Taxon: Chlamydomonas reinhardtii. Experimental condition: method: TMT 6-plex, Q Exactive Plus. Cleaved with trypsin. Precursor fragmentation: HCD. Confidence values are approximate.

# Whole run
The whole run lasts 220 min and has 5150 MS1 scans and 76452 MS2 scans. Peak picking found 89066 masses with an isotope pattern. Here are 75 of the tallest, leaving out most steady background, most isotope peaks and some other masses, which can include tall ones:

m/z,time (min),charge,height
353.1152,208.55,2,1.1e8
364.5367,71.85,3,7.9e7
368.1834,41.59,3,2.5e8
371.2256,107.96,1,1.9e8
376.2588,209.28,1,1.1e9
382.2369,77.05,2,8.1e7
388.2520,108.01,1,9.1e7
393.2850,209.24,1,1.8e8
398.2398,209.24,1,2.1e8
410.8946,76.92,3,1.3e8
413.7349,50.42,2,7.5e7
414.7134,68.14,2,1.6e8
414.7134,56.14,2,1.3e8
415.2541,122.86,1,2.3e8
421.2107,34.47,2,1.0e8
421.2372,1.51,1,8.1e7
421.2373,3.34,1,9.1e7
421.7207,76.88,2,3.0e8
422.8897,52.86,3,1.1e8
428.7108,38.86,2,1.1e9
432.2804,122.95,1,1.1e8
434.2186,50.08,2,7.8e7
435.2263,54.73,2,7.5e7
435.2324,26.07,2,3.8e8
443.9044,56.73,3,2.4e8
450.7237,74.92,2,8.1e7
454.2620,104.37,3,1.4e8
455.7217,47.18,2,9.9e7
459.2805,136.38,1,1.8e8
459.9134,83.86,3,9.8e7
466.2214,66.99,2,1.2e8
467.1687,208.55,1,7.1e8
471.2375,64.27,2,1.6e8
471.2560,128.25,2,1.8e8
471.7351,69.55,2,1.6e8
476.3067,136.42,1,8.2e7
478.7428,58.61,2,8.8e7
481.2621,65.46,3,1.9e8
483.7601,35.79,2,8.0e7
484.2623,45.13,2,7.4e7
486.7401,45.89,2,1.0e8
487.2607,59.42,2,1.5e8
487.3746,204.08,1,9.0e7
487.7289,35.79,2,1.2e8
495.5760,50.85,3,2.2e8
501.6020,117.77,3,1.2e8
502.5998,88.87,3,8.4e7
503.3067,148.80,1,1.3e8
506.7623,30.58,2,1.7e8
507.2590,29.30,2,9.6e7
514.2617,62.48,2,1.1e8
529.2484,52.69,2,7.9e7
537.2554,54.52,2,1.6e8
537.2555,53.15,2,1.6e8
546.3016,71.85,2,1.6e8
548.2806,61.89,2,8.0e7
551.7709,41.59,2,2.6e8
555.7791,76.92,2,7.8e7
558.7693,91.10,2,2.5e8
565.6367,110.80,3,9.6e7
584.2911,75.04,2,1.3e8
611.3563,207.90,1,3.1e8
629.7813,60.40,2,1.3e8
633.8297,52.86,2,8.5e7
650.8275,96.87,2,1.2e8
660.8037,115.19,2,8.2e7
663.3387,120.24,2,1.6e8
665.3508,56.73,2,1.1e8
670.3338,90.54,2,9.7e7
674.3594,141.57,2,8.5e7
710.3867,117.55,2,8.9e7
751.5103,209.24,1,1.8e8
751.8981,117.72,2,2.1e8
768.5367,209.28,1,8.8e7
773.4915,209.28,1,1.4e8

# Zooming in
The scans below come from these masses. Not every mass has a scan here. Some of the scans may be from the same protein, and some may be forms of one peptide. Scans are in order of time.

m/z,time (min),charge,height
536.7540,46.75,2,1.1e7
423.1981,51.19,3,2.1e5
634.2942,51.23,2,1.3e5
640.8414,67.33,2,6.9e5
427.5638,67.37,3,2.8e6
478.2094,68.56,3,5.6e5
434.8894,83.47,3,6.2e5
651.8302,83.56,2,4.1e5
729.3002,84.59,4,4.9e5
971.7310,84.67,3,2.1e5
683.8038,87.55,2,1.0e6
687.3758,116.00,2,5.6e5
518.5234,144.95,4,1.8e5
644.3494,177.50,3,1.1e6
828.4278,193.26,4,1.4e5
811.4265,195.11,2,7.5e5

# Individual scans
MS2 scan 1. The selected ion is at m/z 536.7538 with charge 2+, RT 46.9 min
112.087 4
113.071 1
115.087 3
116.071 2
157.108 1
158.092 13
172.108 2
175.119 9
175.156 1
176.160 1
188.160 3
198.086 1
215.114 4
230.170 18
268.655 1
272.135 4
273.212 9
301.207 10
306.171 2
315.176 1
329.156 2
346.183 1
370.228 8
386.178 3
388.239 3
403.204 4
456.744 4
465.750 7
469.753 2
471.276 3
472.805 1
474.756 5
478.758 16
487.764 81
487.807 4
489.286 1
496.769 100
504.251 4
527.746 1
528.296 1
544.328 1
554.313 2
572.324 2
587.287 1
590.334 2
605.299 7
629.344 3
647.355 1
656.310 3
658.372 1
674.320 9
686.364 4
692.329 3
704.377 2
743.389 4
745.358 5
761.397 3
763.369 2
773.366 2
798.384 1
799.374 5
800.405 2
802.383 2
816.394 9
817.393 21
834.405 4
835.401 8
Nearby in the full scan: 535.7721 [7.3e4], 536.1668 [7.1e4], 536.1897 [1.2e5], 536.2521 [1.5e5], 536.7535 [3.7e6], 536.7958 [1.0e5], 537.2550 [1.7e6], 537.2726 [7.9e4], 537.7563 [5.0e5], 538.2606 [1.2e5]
Ions assigned:
175.12  y_1
346.18  y_4
403.20  y_5
504.25  y_6
605.30  y_7
301.21  b_1
157.11  y_1-H2O
158.09  y_1-NH3
215.11  y_2-NH3
272.14  y_3-NH3
329.16  y_4-NH3
386.18  y_5-NH3
587.29  y_7-H2O
674.32  y_8-H3PO4
370.23  b_2-H3PO4
471.28  b_3-H3PO4
572.32  b_4-H3PO4
629.34  b_5-H3PO4
686.36  b_6-H3PO4
743.39  b_7-H3PO4
800.41  b_8-H3PO4
273.21  a_1
487.76  precursor-H3PO4^2+
527.75  precursor-H2O^2+
112.09  immonium R-NH3
230.17  cleaved tag
Proposed peptides:
* [TMT6plex]-AS[Phospho]TTGGGGR - moderate, 75%
* [TMT6plex]-AST[Phospho]TGGGGR - very low, 15%
* [TMT6plex]-ASTT[Phospho]GGGGR - very low, 5%
Protein: AAA+ ATPase domain-containing protein (CHLRE_02g107350v5, A0A2K3E2Q0)

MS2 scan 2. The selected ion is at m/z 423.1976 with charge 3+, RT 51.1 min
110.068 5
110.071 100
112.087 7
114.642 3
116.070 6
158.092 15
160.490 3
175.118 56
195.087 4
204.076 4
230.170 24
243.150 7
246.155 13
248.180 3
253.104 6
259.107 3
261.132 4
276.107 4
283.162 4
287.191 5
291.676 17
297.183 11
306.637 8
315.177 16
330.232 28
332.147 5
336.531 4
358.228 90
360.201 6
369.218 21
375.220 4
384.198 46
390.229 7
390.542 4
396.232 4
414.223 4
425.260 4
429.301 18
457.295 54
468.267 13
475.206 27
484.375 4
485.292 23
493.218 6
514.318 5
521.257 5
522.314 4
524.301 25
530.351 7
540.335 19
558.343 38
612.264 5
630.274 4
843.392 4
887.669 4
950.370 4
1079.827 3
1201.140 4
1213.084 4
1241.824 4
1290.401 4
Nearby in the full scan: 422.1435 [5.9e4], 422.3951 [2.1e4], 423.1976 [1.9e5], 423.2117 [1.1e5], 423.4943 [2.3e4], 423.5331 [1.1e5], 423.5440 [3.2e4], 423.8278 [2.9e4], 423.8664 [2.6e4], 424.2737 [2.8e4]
Ions assigned:
175.12  y_1
246.16  y_2
287.19  b_1
358.23  b_2
457.30  b_3
558.34  b_4
158.09  y_1-NH3
315.18  y_3-H3PO4
475.21  y_4-H3PO4
612.26  y_5-H3PO4
306.64  y_5-H3PO4^2+
540.34  b_4-H2O
330.23  a_2
429.30  a_3
530.35  a_4
390.54  precursor-H3PO4^3+
110.07  immonium H
112.09  immonium R-NH3
230.17  cleaved tag
Proposed peptides:
* [TMT6plex]-GAVTHC[Carbamidomethyl]S[Phospho]AR - high, 95%
Protein: EF-hand domain-containing protein (CHLRE_07g334450v5, A0A2K3DK57)

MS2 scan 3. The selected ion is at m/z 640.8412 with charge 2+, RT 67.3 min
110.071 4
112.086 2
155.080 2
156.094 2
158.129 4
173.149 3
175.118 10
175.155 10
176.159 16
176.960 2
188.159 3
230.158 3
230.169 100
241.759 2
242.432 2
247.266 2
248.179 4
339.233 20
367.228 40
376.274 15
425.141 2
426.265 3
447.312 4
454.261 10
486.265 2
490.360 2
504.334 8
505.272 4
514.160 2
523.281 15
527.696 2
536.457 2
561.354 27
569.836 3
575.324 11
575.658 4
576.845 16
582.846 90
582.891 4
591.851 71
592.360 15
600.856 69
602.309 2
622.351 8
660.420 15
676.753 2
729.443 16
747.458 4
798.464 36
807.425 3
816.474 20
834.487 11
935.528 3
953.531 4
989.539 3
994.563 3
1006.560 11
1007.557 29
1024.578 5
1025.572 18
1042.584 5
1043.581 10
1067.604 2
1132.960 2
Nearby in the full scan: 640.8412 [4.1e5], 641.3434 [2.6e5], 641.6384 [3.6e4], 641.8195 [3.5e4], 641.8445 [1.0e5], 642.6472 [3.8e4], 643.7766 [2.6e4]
Ions assigned:
376.27  y_1
447.31  y_2
504.33  y_3
561.35  y_4
660.42  y_5
367.23  b_1
454.26  b_2
729.44  y_6-H3PO4
816.47  y_7-H3PO4
523.28  b_3-H3PO4
622.35  b_4-H3PO4
807.43  b_7-H3PO4
339.23  a_1
426.27  a_2
591.85  precursor-H3PO4^2+
110.07  immonium H
230.17  cleaved tag
Proposed peptides:
* [TMT6plex]-HSS[Phospho]VGGAK[TMT6plex] - very high, 98%
Protein: AAA+ ATPase domain-containing protein (CHLRE_02g107350v5, A0A2K3E2Q0)

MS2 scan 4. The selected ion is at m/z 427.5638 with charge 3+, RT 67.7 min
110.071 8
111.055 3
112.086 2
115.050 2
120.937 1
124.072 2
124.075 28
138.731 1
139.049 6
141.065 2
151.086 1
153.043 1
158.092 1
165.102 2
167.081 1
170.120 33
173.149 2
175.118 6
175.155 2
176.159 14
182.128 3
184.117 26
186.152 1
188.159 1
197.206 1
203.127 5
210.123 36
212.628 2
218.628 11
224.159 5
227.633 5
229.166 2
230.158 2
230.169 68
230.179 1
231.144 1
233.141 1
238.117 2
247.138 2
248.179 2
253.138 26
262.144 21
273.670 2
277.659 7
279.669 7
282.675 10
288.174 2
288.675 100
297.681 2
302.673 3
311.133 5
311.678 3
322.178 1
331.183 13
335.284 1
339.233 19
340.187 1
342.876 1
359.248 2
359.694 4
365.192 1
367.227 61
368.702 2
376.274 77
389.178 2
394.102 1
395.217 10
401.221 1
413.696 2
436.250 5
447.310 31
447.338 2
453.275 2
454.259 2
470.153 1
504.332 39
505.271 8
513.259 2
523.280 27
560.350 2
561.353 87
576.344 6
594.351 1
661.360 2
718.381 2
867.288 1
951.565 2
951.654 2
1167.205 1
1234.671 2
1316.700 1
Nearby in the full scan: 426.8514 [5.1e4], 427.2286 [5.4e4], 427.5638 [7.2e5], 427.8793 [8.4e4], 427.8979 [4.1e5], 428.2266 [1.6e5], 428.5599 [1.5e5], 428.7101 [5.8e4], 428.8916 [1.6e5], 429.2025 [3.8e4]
The same neutral mass as scan 3, at another charge and at about the same time. Shared peaks include that scan's b_1, b_2, y_1, y_2, y_3 and y_4.
Ions assigned:
376.27  y_1
447.31  y_2
224.16  y_2^2+
504.33  y_3
561.35  y_4
367.23  b_1
184.12  b_1^2+
454.26  b_2
227.63  b_2^2+
311.13  b_3^2+
389.18  b_5^2+
359.25  y_1-NH3
436.25  b_2-H2O
218.63  b_2-H2O^2+
523.28  b_3-H3PO4
262.14  b_3-H3PO4^2+
311.68  b_4-H3PO4^2+
340.19  b_5-H3PO4^2+
368.70  b_6-H3PO4^2+
339.23  a_1
115.05  internal GG
110.07  immonium H
230.17  cleaved tag
Proposed peptides:
* [TMT6plex]-HSS[Phospho]VGGAK[TMT6plex] - high, 90%
* [TMT6plex]-HS[Phospho]SVGGAK[TMT6plex] - very low, 5%
Protein: AAA+ ATPase domain-containing protein (CHLRE_02g107350v5, A0A2K3E2Q0)

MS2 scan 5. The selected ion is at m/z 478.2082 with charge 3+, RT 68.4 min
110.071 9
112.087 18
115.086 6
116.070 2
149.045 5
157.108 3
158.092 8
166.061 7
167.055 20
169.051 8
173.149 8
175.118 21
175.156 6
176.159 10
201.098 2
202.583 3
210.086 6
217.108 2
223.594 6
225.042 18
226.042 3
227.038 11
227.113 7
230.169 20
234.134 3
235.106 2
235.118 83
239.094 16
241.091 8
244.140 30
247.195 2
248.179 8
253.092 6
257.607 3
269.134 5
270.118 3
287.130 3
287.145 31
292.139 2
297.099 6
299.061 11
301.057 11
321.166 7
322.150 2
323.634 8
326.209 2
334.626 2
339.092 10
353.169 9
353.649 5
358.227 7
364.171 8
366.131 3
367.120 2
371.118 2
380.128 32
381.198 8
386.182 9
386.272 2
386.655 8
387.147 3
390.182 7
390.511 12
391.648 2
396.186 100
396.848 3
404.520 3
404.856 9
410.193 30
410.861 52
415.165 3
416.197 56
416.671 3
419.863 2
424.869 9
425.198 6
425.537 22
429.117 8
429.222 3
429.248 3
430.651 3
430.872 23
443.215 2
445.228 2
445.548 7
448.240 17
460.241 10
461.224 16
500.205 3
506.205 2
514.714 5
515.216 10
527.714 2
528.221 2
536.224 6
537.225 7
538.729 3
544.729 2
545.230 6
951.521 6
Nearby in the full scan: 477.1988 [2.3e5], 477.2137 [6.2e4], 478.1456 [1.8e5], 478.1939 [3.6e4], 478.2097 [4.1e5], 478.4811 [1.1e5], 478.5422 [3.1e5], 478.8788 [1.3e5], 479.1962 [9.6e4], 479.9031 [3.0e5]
Ions assigned: none
Proposed peptides: unassigned

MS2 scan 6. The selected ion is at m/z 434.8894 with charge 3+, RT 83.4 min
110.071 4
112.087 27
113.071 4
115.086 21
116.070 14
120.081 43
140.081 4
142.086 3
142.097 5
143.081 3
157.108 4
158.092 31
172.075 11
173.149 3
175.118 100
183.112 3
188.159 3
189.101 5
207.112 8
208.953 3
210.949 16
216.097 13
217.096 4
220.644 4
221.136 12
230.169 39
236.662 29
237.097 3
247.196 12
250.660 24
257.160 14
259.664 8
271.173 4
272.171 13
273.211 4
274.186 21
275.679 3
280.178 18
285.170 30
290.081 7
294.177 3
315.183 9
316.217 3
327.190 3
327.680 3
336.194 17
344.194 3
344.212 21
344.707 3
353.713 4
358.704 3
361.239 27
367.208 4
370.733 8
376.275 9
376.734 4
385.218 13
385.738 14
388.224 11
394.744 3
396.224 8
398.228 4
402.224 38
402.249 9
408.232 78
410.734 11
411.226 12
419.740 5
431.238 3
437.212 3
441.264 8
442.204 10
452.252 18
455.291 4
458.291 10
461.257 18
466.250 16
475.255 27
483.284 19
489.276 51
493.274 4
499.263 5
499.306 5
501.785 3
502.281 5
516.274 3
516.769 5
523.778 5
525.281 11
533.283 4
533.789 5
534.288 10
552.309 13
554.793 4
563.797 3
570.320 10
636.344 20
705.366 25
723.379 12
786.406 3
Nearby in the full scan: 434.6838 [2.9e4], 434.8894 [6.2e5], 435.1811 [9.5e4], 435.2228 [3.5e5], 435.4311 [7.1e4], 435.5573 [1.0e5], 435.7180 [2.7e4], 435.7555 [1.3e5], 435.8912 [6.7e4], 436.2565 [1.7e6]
Ions assigned:
175.12  y_1
274.19  y_2
402.25  y_3
489.28  y_4
636.34  y_5
344.21  b_1
250.66  b_2^2+
157.11  y_1-H2O
158.09  y_1-NH3
257.16  y_2-NH3
385.22  y_3-NH3
705.37  y_6-H3PO4
431.24  y_7-H3PO4^2+
483.28  b_2-NH3
285.17  b_3-H3PO4^2+
358.70  b_4-H3PO4^2+
442.20  b_5-H2O^2+
466.25  b_6-H3PO4^2+
316.22  a_1
402.22  precursor-H3PO4^3+
112.09  immonium R-NH3
120.08  immonium F
230.17  cleaved tag
Proposed peptides:
* [TMT6plex]-NRS[Phospho]FSQVR - very high, 98%
Protein: EF-hand domain-containing protein (CHLRE_07g334450v5, A0A2K3DK57)

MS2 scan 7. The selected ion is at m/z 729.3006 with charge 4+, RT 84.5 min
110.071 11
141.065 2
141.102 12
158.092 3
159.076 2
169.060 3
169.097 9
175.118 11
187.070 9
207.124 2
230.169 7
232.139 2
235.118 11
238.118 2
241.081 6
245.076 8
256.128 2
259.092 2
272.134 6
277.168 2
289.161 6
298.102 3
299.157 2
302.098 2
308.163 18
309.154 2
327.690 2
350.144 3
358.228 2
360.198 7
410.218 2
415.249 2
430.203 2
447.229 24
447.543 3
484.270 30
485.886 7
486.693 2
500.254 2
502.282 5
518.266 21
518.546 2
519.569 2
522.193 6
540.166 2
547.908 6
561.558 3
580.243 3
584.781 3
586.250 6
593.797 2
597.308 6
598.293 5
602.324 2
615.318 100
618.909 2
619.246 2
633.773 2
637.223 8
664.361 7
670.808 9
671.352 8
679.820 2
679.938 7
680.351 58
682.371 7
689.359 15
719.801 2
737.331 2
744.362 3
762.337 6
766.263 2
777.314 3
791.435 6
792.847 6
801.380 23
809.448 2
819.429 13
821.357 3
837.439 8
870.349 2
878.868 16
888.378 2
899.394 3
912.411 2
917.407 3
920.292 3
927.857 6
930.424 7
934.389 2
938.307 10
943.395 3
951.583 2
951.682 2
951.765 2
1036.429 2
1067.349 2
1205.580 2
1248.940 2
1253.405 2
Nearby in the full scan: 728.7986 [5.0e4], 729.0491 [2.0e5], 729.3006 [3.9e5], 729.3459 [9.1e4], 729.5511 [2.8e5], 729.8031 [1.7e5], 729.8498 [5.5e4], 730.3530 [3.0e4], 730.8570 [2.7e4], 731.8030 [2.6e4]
Ions assigned:
175.12  y_1
232.14  y_2
289.16  y_3
360.20  y_4
447.23  y_5
518.27  y_6
615.32  y_7
308.16  y_7^2+
744.36  y_8
801.38  y_9
930.42  y_10
358.23  b_2
415.25  b_3
917.41  b_7
633.77  b_10^2+
719.80  b_12^2+
777.31  b_13^2+
518.55  b_13^3+
561.56  b_14^3+
870.35  b_15^2+
927.86  b_16^2+
618.91  b_16^3+
158.09  y_1-NH3
272.13  y_3-NH3
430.20  y_5-NH3
500.25  y_6-H2O
597.31  y_7-H2O
598.29  y_7-NH3
299.16  y_7-H2O^2+
912.41  y_10-H2O
484.27  b_4-H3PO4
682.37  b_6-H3PO4
762.34  b_6-H2O
819.43  b_7-H3PO4
899.39  b_7-H2O
410.22  b_7-H3PO4^2+
584.78  b_10-H3PO4^2+
670.81  b_12-H3PO4^2+
792.85  b_14-H3PO4^2+
821.36  b_15-H3PO4^2+
878.87  b_16-H3PO4^2+
943.40  b_17-H3PO4^2+
1036.43  b_19-H3PO4^2+
141.07  internal AS-H2O
141.10  internal PA-CO
159.08  internal AS
169.06  internal EG-H2O
169.10  internal PA
187.07  internal EG
207.12  internal HP-CO
235.12  internal HP
238.12  internal PAS-H2O
241.08  internal EE-H2O
245.08  internal DE
256.13  internal PAS
259.09  internal EE
302.10  internal DEG
350.14  internal PHD
522.19  internal PHDGD
637.22  internal PHDGDD
110.07  immonium H
230.17  cleaved tag
619.25  b_16^3+ M+1
Proposed peptides:
* [TMT6plex]-GAGS[Phospho]PTHPHDGDDEGDEEGEPASAGGR with an M+1 precursor - moderate, 70%
* [TMT6plex]-GAGSPT[Phospho]HPHDGDDEGDEEGEPASAGGR with an M+1 precursor - very low, 30%
Protein: EF-hand domain-containing protein (CHLRE_07g334450v5, A0A2K3DK57)

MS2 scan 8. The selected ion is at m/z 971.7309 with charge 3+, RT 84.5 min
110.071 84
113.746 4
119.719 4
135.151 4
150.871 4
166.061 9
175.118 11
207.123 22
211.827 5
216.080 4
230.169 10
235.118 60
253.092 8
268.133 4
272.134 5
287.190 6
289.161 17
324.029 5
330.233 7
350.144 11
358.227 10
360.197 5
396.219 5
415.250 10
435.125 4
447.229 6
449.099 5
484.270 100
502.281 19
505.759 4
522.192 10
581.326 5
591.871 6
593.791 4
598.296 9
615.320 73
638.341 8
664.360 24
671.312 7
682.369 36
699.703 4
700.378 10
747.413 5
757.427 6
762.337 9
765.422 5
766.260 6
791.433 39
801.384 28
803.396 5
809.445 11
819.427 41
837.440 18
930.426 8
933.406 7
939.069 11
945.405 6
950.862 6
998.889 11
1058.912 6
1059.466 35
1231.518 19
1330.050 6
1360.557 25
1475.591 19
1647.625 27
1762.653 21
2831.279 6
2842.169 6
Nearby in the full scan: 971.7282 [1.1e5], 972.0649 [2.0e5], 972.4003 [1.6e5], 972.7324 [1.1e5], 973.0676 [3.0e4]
Ions assigned:
175.12  y_1
289.16  y_3
360.20  y_4
447.23  y_5
615.32  y_7
801.38  y_9
930.43  y_10
1059.47  y_11
1231.52  y_13
1360.56  y_14
1475.59  y_15
1647.63  y_17
1762.65  y_18
998.89  y_20^2+
287.19  b_1
358.23  b_2
415.25  b_3
502.28  b_4
272.13  y_3-NH3
598.30  y_7-NH3
1058.91  y_21-NH3^2+
484.27  b_4-H2O
581.33  b_5-H2O
682.37  b_6-H3PO4
762.34  b_6-H2O
819.43  b_7-H3PO4
330.23  a_2
939.07  precursor-H3PO4^3+
207.12  internal HP-CO
235.12  internal HP
253.09  internal HD
350.14  internal PHD
522.19  internal PHDGD
110.07  immonium H
230.17  cleaved tag
Proposed peptides:
* [TMT6plex]-GAGSPT[Phospho]HPHDGDDEGDEEGEPASAGGR - low, 60%
* [TMT6plex]-GAGS[Phospho]PTHPHDGDDEGDEEGEPASAGGR - very low, 35%
Protein: EF-hand domain-containing protein (CHLRE_07g334450v5, A0A2K3DK57)

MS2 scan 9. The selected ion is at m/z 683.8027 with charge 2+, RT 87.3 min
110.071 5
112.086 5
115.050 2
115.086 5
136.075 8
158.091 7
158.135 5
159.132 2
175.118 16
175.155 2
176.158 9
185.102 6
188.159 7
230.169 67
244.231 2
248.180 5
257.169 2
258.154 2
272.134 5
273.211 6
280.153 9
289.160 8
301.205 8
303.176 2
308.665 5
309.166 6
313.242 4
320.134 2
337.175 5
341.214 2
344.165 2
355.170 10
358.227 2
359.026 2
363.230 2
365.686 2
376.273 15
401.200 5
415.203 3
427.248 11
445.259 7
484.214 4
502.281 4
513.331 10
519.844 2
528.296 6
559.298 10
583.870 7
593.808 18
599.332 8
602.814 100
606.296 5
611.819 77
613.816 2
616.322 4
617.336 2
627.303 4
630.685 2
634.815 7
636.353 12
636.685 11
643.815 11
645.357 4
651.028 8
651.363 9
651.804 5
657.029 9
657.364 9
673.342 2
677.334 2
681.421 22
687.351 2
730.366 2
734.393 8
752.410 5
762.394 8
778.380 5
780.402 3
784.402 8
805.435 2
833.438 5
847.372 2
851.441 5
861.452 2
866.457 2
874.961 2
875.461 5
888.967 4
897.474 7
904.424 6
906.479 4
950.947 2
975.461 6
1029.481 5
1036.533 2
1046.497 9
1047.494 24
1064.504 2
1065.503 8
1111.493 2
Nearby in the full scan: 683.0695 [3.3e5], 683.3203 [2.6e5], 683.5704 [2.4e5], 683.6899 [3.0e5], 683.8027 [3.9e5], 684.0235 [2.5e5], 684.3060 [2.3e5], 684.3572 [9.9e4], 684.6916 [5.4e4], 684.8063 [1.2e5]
Ions assigned:
175.12  y_1
289.16  y_3
301.21  b_1
358.23  b_2
445.26  b_3
158.09  y_1-NH3
272.13  y_3-NH3
606.30  y_6-CH4SO
677.33  y_7-CH4SO
427.25  b_3-H2O
528.30  b_4-H3PO4
599.33  b_5-H3PO4
762.39  b_6-H3PO4
833.44  b_7-H3PO4
273.21  a_1
634.82  precursor-H3PO4^2+
651.80  precursor-CH4SO^2+
112.09  immonium R-NH3
136.08  immonium Y
230.17  cleaved tag
Proposed peptides:
* [TMT6plex]-AGST[Phospho]AYAM[Oxidation]GGR - moderate, 70%
* [TMT6plex]-AGS[Phospho]TAYAM[Oxidation]GGR - very low, 15%
Protein: PH domain-containing protein (CHLRE_16g653700v5, A0A2K3CT15)

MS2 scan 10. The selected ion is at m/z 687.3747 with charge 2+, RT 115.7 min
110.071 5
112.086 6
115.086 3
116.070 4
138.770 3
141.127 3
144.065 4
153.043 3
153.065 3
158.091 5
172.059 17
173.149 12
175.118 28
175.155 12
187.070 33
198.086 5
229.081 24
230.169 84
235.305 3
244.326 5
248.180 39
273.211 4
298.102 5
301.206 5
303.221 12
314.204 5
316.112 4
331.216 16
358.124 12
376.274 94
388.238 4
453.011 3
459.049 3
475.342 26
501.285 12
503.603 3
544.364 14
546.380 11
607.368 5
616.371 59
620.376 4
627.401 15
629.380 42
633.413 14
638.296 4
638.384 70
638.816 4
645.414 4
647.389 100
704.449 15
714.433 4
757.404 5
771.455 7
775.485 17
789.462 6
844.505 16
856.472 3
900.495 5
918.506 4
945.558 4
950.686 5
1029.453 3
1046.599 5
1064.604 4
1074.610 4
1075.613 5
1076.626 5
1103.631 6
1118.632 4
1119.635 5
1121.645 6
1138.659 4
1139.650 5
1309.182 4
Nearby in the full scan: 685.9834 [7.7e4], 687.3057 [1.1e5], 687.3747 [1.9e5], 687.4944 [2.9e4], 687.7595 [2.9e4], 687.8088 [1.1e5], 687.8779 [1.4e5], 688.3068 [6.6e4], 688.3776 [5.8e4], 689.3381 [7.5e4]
Ions assigned:
376.27  y_1
475.34  y_2
546.38  y_3
633.41  y_4
704.45  y_5
775.49  y_6
331.22  b_1
844.51  y_7-H3PO4
945.56  y_8-H3PO4
501.29  b_3-H3PO4
900.50  b_8-H3PO4
303.22  a_1
638.38  precursor-H3PO4^2+
230.17  cleaved tag
Proposed peptides:
* [TMT6plex]-TTS[Phospho]AASAVK[TMT6plex] - high, 90%
* [TMT6plex]-TT[Phospho]SAASAVK[TMT6plex] - very low, 10%
Protein: EF-hand domain-containing protein (CHLRE_07g334450v5, A0A2K3DK57)

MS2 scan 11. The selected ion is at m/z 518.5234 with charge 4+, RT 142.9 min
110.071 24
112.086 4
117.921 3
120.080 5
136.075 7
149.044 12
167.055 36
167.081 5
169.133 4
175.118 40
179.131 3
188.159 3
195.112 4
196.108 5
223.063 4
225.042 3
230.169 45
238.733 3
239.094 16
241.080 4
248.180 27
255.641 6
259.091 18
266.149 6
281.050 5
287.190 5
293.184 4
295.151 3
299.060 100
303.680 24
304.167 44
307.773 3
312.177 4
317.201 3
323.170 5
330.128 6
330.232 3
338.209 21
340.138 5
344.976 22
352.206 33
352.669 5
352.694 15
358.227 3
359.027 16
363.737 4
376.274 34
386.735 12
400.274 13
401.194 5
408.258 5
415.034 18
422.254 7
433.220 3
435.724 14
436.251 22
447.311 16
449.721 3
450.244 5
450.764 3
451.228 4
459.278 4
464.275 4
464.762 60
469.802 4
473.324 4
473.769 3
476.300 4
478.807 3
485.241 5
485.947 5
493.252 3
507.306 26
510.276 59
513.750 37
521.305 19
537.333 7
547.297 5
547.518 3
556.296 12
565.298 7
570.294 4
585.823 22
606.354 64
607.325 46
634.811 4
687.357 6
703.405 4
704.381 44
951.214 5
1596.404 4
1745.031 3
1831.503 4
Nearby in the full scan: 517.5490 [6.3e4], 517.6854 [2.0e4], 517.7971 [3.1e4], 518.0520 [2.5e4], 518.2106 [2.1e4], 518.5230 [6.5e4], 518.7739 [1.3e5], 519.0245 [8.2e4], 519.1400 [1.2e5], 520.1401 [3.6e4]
Ions assigned:
175.12  y_1
312.18  y_2
510.28  y_4
255.64  y_4^2+
607.33  y_5
304.17  y_5^2+
704.38  y_6
352.69  y_6^2+
287.19  b_1
400.27  b_2
537.33  b_3
352.67  b_4^2+
401.19  b_5^2+
449.72  b_6^2+
485.24  b_7^2+
513.75  b_8^2+
570.29  b_9^2+
634.81  b_10^2+
295.15  y_2-NH3
493.25  y_4-NH3
687.36  y_6-NH3
606.35  b_4-H3PO4
303.68  b_4-H3PO4^2+
703.41  b_5-H3PO4
352.21  b_5-H3PO4^2+
436.25  b_7-H3PO4^2+
464.76  b_8-H3PO4^2+
521.31  b_9-H3PO4^2+
585.82  b_10-H3PO4^2+
195.11  internal PP
266.15  internal PPA
323.17  internal PPAG
433.22  internal PPTH
565.30  internal PPAGLE
110.07  immonium H
112.09  immonium R-NH3
230.17  cleaved tag
Proposed peptides:
* [TMT6plex]-GLHS[Phospho]PPAGLEVPPPTHR - very high, 99%
Protein: EF-hand domain-containing protein (CHLRE_07g334450v5, A0A2K3DK57)

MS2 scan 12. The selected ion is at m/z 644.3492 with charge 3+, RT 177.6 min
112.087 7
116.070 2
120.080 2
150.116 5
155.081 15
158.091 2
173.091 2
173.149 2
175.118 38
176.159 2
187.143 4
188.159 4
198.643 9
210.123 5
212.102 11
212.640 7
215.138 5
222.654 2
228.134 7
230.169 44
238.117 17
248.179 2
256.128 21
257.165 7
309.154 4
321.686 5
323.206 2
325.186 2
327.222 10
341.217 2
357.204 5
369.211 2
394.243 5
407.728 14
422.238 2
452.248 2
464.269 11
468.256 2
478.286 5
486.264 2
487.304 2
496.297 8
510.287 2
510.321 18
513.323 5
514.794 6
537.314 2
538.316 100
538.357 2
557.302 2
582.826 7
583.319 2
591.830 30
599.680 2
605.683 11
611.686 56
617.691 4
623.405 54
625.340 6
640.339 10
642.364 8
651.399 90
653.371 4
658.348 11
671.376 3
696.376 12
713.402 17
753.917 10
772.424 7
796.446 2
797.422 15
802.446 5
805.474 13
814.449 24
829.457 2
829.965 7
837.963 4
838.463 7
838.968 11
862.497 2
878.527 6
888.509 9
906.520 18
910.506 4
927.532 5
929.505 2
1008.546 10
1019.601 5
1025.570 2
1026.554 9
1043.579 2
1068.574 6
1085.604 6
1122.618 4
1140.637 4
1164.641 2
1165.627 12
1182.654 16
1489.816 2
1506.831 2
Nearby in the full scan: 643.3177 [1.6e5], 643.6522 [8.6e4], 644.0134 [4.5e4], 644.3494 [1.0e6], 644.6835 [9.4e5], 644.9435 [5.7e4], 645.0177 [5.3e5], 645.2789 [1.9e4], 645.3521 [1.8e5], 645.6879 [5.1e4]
Ions assigned:
175.12  y_1
222.65  y_3^2+
327.22  b_1
538.32  b_3
651.40  b_4
805.47  b_6
906.52  b_7
1019.60  b_8
158.09  y_1-NH3
513.32  y_4-H3PO4
257.17  y_4-H3PO4^2+
642.36  y_5-H3PO4
321.69  y_5-H3PO4^2+
713.40  y_6-H3PO4
357.20  y_6-H3PO4^2+
814.45  y_7-H3PO4
407.73  y_7-H3PO4^2+
927.53  y_8-H3PO4
464.27  y_8-H3PO4^2+
514.79  y_9-H3PO4^2+
1085.60  y_10-H3PO4
1182.65  y_11-H3PO4
591.83  y_11-H3PO4^2+
1506.83  y_14-H3PO4
753.92  y_14-H3PO4^2+
888.51  b_7-H2O
829.97  b_14-H3PO4^2+
510.32  a_3
623.41  a_4
878.53  a_7
611.69  precursor-H3PO4^3+
155.08  internal PG
173.09  internal TA
187.14  internal TL-CO
212.10  internal PN
215.14  internal TL
228.13  internal NI
238.12  internal PGT-H2O
256.13  internal PGT
325.19  internal PNI
369.21  internal IPGT
422.24  internal PNIP
112.09  immonium R-NH3
230.17  cleaved tag
Proposed peptides:
* [TMT6plex]-PPNIPGTLTAES[Phospho]LRR - very high, 99%
Protein: MORN repeat-containing protein 3 (CHLRE_07g328350v5, A0A2K3DJP7)

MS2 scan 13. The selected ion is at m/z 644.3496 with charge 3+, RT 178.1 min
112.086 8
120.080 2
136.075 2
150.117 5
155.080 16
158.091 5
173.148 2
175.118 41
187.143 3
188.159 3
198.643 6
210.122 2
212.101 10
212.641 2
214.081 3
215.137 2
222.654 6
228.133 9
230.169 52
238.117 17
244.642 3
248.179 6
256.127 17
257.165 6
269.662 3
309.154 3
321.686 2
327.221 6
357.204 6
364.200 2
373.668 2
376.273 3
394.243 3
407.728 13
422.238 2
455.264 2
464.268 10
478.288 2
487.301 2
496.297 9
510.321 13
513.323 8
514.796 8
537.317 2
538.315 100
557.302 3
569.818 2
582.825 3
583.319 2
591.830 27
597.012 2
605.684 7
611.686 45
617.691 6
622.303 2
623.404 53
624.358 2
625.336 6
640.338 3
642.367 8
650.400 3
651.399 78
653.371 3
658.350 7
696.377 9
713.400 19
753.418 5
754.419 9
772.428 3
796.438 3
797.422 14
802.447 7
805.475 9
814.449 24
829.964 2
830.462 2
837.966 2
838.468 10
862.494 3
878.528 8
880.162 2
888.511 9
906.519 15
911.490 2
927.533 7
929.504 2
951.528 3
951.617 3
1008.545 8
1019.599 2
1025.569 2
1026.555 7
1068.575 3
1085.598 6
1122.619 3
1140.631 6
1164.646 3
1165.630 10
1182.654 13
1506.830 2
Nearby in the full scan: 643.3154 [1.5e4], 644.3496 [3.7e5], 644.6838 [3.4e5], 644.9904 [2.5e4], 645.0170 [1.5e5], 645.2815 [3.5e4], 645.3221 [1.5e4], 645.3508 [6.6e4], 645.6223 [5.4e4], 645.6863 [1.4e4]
The same precursor as scan 12. The peaks in common include that scan's b_1, b_3, b_4, b_6, b_7, b_8, y_1 and y_3^2+.
Ions assigned:
175.12  y_1
222.65  y_3^2+
327.22  b_1
538.32  b_3
651.40  b_4
805.48  b_6
906.52  b_7
1019.60  b_8
158.09  y_1-NH3
513.32  y_4-H3PO4
257.17  y_4-H3PO4^2+
642.37  y_5-H3PO4
321.69  y_5-H3PO4^2+
713.40  y_6-H3PO4
357.20  y_6-H3PO4^2+
814.45  y_7-H3PO4
407.73  y_7-H3PO4^2+
927.53  y_8-H3PO4
464.27  y_8-H3PO4^2+
514.80  y_9-H3PO4^2+
1085.60  y_10-H3PO4
1182.65  y_11-H3PO4
591.83  y_11-H3PO4^2+
1506.83  y_14-H3PO4
888.51  b_7-H2O
829.96  b_14-H3PO4^2+
510.32  a_3
623.40  a_4
878.53  a_7
611.69  precursor-H3PO4^3+
155.08  internal PG
187.14  internal TL-CO
212.10  internal PN
215.14  internal TL
228.13  internal NI
238.12  internal PGT-H2O
256.13  internal PGT
422.24  internal PNIP
112.09  immonium R-NH3
230.17  cleaved tag
830.46  b_14-H3PO4^2+ M+1
Proposed peptides:
* [TMT6plex]-PPNIPGTLTAES[Phospho]LRR - very high, 99%
Protein: MORN repeat-containing protein 3 (CHLRE_07g328350v5, A0A2K3DJP7)

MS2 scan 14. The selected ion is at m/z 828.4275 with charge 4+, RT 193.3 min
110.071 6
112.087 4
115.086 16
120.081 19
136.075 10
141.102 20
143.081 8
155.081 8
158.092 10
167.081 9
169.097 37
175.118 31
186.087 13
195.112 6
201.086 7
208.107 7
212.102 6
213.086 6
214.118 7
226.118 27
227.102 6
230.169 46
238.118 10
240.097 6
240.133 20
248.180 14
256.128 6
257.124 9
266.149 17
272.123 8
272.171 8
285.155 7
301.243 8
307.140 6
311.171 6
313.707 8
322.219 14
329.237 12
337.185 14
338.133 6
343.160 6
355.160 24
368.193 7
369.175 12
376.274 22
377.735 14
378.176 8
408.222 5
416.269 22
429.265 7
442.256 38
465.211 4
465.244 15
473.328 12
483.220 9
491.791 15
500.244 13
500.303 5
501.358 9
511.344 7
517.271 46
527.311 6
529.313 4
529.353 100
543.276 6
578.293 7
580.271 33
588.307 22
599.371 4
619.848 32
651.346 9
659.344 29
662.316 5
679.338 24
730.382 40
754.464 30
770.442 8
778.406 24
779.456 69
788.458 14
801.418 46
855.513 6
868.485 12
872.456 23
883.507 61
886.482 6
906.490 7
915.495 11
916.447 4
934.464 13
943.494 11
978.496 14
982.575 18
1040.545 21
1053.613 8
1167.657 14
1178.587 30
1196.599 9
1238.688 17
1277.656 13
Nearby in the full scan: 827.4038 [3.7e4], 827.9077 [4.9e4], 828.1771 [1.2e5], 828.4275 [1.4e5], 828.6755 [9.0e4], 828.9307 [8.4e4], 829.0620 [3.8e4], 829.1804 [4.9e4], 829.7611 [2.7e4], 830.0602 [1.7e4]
Ions assigned:
175.12  y_1
517.27  y_5
588.31  y_6
659.34  y_7
730.38  y_8
801.42  y_9
872.46  y_10
943.49  y_11
1040.55  y_12
329.24  b_1
416.27  b_2
529.35  b_3
754.46  b_5
883.51  b_6
982.58  b_7
1053.61  b_8
1167.66  b_9
1238.69  b_10
158.09  y_1-NH3
500.24  y_5-NH3
1196.60  y_14-H3PO4
511.34  b_3-H2O
301.24  a_1
501.36  a_3
855.51  a_6
214.12  internal AAA
238.12  internal APS-H2O
240.13  internal PAA
256.13  internal APS
257.12  internal ANA
266.15  internal APP
272.12  internal PSS
285.16  internal VAN
311.17  internal PAAA
337.19  internal APPA
343.16  internal QDV
355.16  internal PQE
368.19  internal PAAQ
465.24  internal PPAAQ
483.22  internal PAAQD
580.27  internal PPAAQD
112.09  immonium R-NH3
230.17  cleaved tag
Proposed peptides:
* [TMT6plex]-VSLPQEVANAPPAAQDVVSS[Phospho]PAAAAAAPSSAR with an M+1 precursor - moderate, 80%
* [TMT6plex]-VSLPQEVANAPPAAQDVVS[Phospho]SPAAAAAAPSSAR with an M+1 precursor - very low, 20%
Protein: EF-hand domain-containing protein (CHLRE_07g334450v5, A0A2K3DK57)

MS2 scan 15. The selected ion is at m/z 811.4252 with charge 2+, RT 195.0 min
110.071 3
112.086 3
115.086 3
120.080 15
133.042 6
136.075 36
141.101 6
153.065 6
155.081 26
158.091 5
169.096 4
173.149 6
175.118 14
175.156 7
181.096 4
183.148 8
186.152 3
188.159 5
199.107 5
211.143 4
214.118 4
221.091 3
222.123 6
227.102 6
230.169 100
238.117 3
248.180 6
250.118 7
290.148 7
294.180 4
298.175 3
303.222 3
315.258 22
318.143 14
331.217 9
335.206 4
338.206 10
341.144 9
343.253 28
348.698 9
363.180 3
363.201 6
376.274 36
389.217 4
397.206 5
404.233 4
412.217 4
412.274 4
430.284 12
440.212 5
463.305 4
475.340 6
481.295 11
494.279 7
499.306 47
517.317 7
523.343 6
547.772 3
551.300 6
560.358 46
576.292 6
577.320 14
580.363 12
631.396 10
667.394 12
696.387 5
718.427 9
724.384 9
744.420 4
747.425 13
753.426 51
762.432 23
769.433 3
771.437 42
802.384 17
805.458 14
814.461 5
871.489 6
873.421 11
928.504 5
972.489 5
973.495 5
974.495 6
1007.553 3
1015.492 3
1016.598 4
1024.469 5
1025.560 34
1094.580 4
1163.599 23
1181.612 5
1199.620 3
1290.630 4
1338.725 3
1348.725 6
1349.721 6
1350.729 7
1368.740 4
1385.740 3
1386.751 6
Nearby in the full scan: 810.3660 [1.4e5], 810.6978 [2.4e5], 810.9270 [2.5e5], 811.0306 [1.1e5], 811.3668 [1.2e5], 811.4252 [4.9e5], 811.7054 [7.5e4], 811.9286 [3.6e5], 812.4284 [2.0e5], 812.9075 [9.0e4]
Ions assigned:
376.27  y_1
523.34  y_2
580.36  y_3
667.39  y_4
814.46  y_5
871.49  y_6
928.50  y_7
1025.56  y_8
343.25  b_1
430.28  b_2
1007.55  y_8-H2O
1094.58  y_9-H3PO4
1181.61  y_10-H3PO4
412.27  b_2-H2O
499.31  b_3-H3PO4
1024.47  b_8-H2O
315.26  a_1
762.43  precursor-H3PO4^2+
120.08  immonium F
230.17  cleaved tag
Proposed peptides:
* [TMT6plex]-LSS[Phospho]PGGFSGFK[TMT6plex] - very high, 99%
Protein: EF-hand domain-containing protein (CHLRE_07g334450v5, A0A2K3DK57)

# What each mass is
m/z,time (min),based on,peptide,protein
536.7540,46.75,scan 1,[TMT6plex]-AS[Phospho]TTGGGGR (site uncertain),AAA+ ATPase domain-containing protein (A0A2K3E2Q0)
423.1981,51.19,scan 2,[TMT6plex]-GAVTHC[Carbamidomethyl]S[Phospho]AR,EF-hand domain-containing protein (A0A2K3DK57)
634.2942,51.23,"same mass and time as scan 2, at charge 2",[TMT6plex]-GAVTHC[Carbamidomethyl]S[Phospho]AR,EF-hand domain-containing protein (A0A2K3DK57)
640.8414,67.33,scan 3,[TMT6plex]-HSS[Phospho]VGGAK[TMT6plex],AAA+ ATPase domain-containing protein (A0A2K3E2Q0)
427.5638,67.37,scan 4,[TMT6plex]-HSS[Phospho]VGGAK[TMT6plex] (site uncertain),AAA+ ATPase domain-containing protein (A0A2K3E2Q0)
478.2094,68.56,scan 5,unlabelled,-
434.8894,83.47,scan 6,[TMT6plex]-NRS[Phospho]FSQVR,EF-hand domain-containing protein (A0A2K3DK57)
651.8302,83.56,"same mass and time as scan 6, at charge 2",[TMT6plex]-NRS[Phospho]FSQVR,EF-hand domain-containing protein (A0A2K3DK57)
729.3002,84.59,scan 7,[TMT6plex]-GAGS[Phospho]PTHPHDGDDEGDEEGEPASAGGR with an M+1 precursor (site uncertain),EF-hand domain-containing protein (A0A2K3DK57)
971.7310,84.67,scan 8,[TMT6plex]-GAGSPT[Phospho]HPHDGDDEGDEEGEPASAGGR (site uncertain),EF-hand domain-containing protein (A0A2K3DK57)
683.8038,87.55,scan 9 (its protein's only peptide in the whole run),[TMT6plex]-AGST[Phospho]AYAM[Oxidation]GGR (site uncertain),PH domain-containing protein (A0A2K3CT15) (rests on one peptide)
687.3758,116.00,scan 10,[TMT6plex]-TTS[Phospho]AASAVK[TMT6plex] (site uncertain),EF-hand domain-containing protein (A0A2K3DK57)
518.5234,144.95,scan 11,[TMT6plex]-GLHS[Phospho]PPAGLEVPPPTHR,EF-hand domain-containing protein (A0A2K3DK57)
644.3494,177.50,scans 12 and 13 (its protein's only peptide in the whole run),[TMT6plex]-PPNIPGTLTAES[Phospho]LRR,MORN repeat-containing protein 3 (A0A2K3DJP7) (rests on one peptide)
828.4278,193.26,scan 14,[TMT6plex]-VSLPQEVANAPPAAQDVVSS[Phospho]PAAAAAAPSSAR with an M+1 precursor (site uncertain),EF-hand domain-containing protein (A0A2K3DK57)
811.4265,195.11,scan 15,[TMT6plex]-LSS[Phospho]PGGFSGFK[TMT6plex],EF-hand domain-containing protein (A0A2K3DK57)

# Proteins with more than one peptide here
- Scans 1, 3 and 4: 2 peptides of AAA+ ATPase domain-containing protein (CHLRE_02g107350v5, A0A2K3E2Q0). These scans cover residues 4386-4402 of its 4906 residues.
- Scans 2, 6, 7, 8, 10, 11, 14 and 15: 7 peptides of EF-hand domain-containing protein (CHLRE_07g334450v5, A0A2K3DK57). These scans cover residues 60-91, 182-189, 219-245, 284-292, 494-502, 1600-1616 and 1857-1867 of its 1902 residues.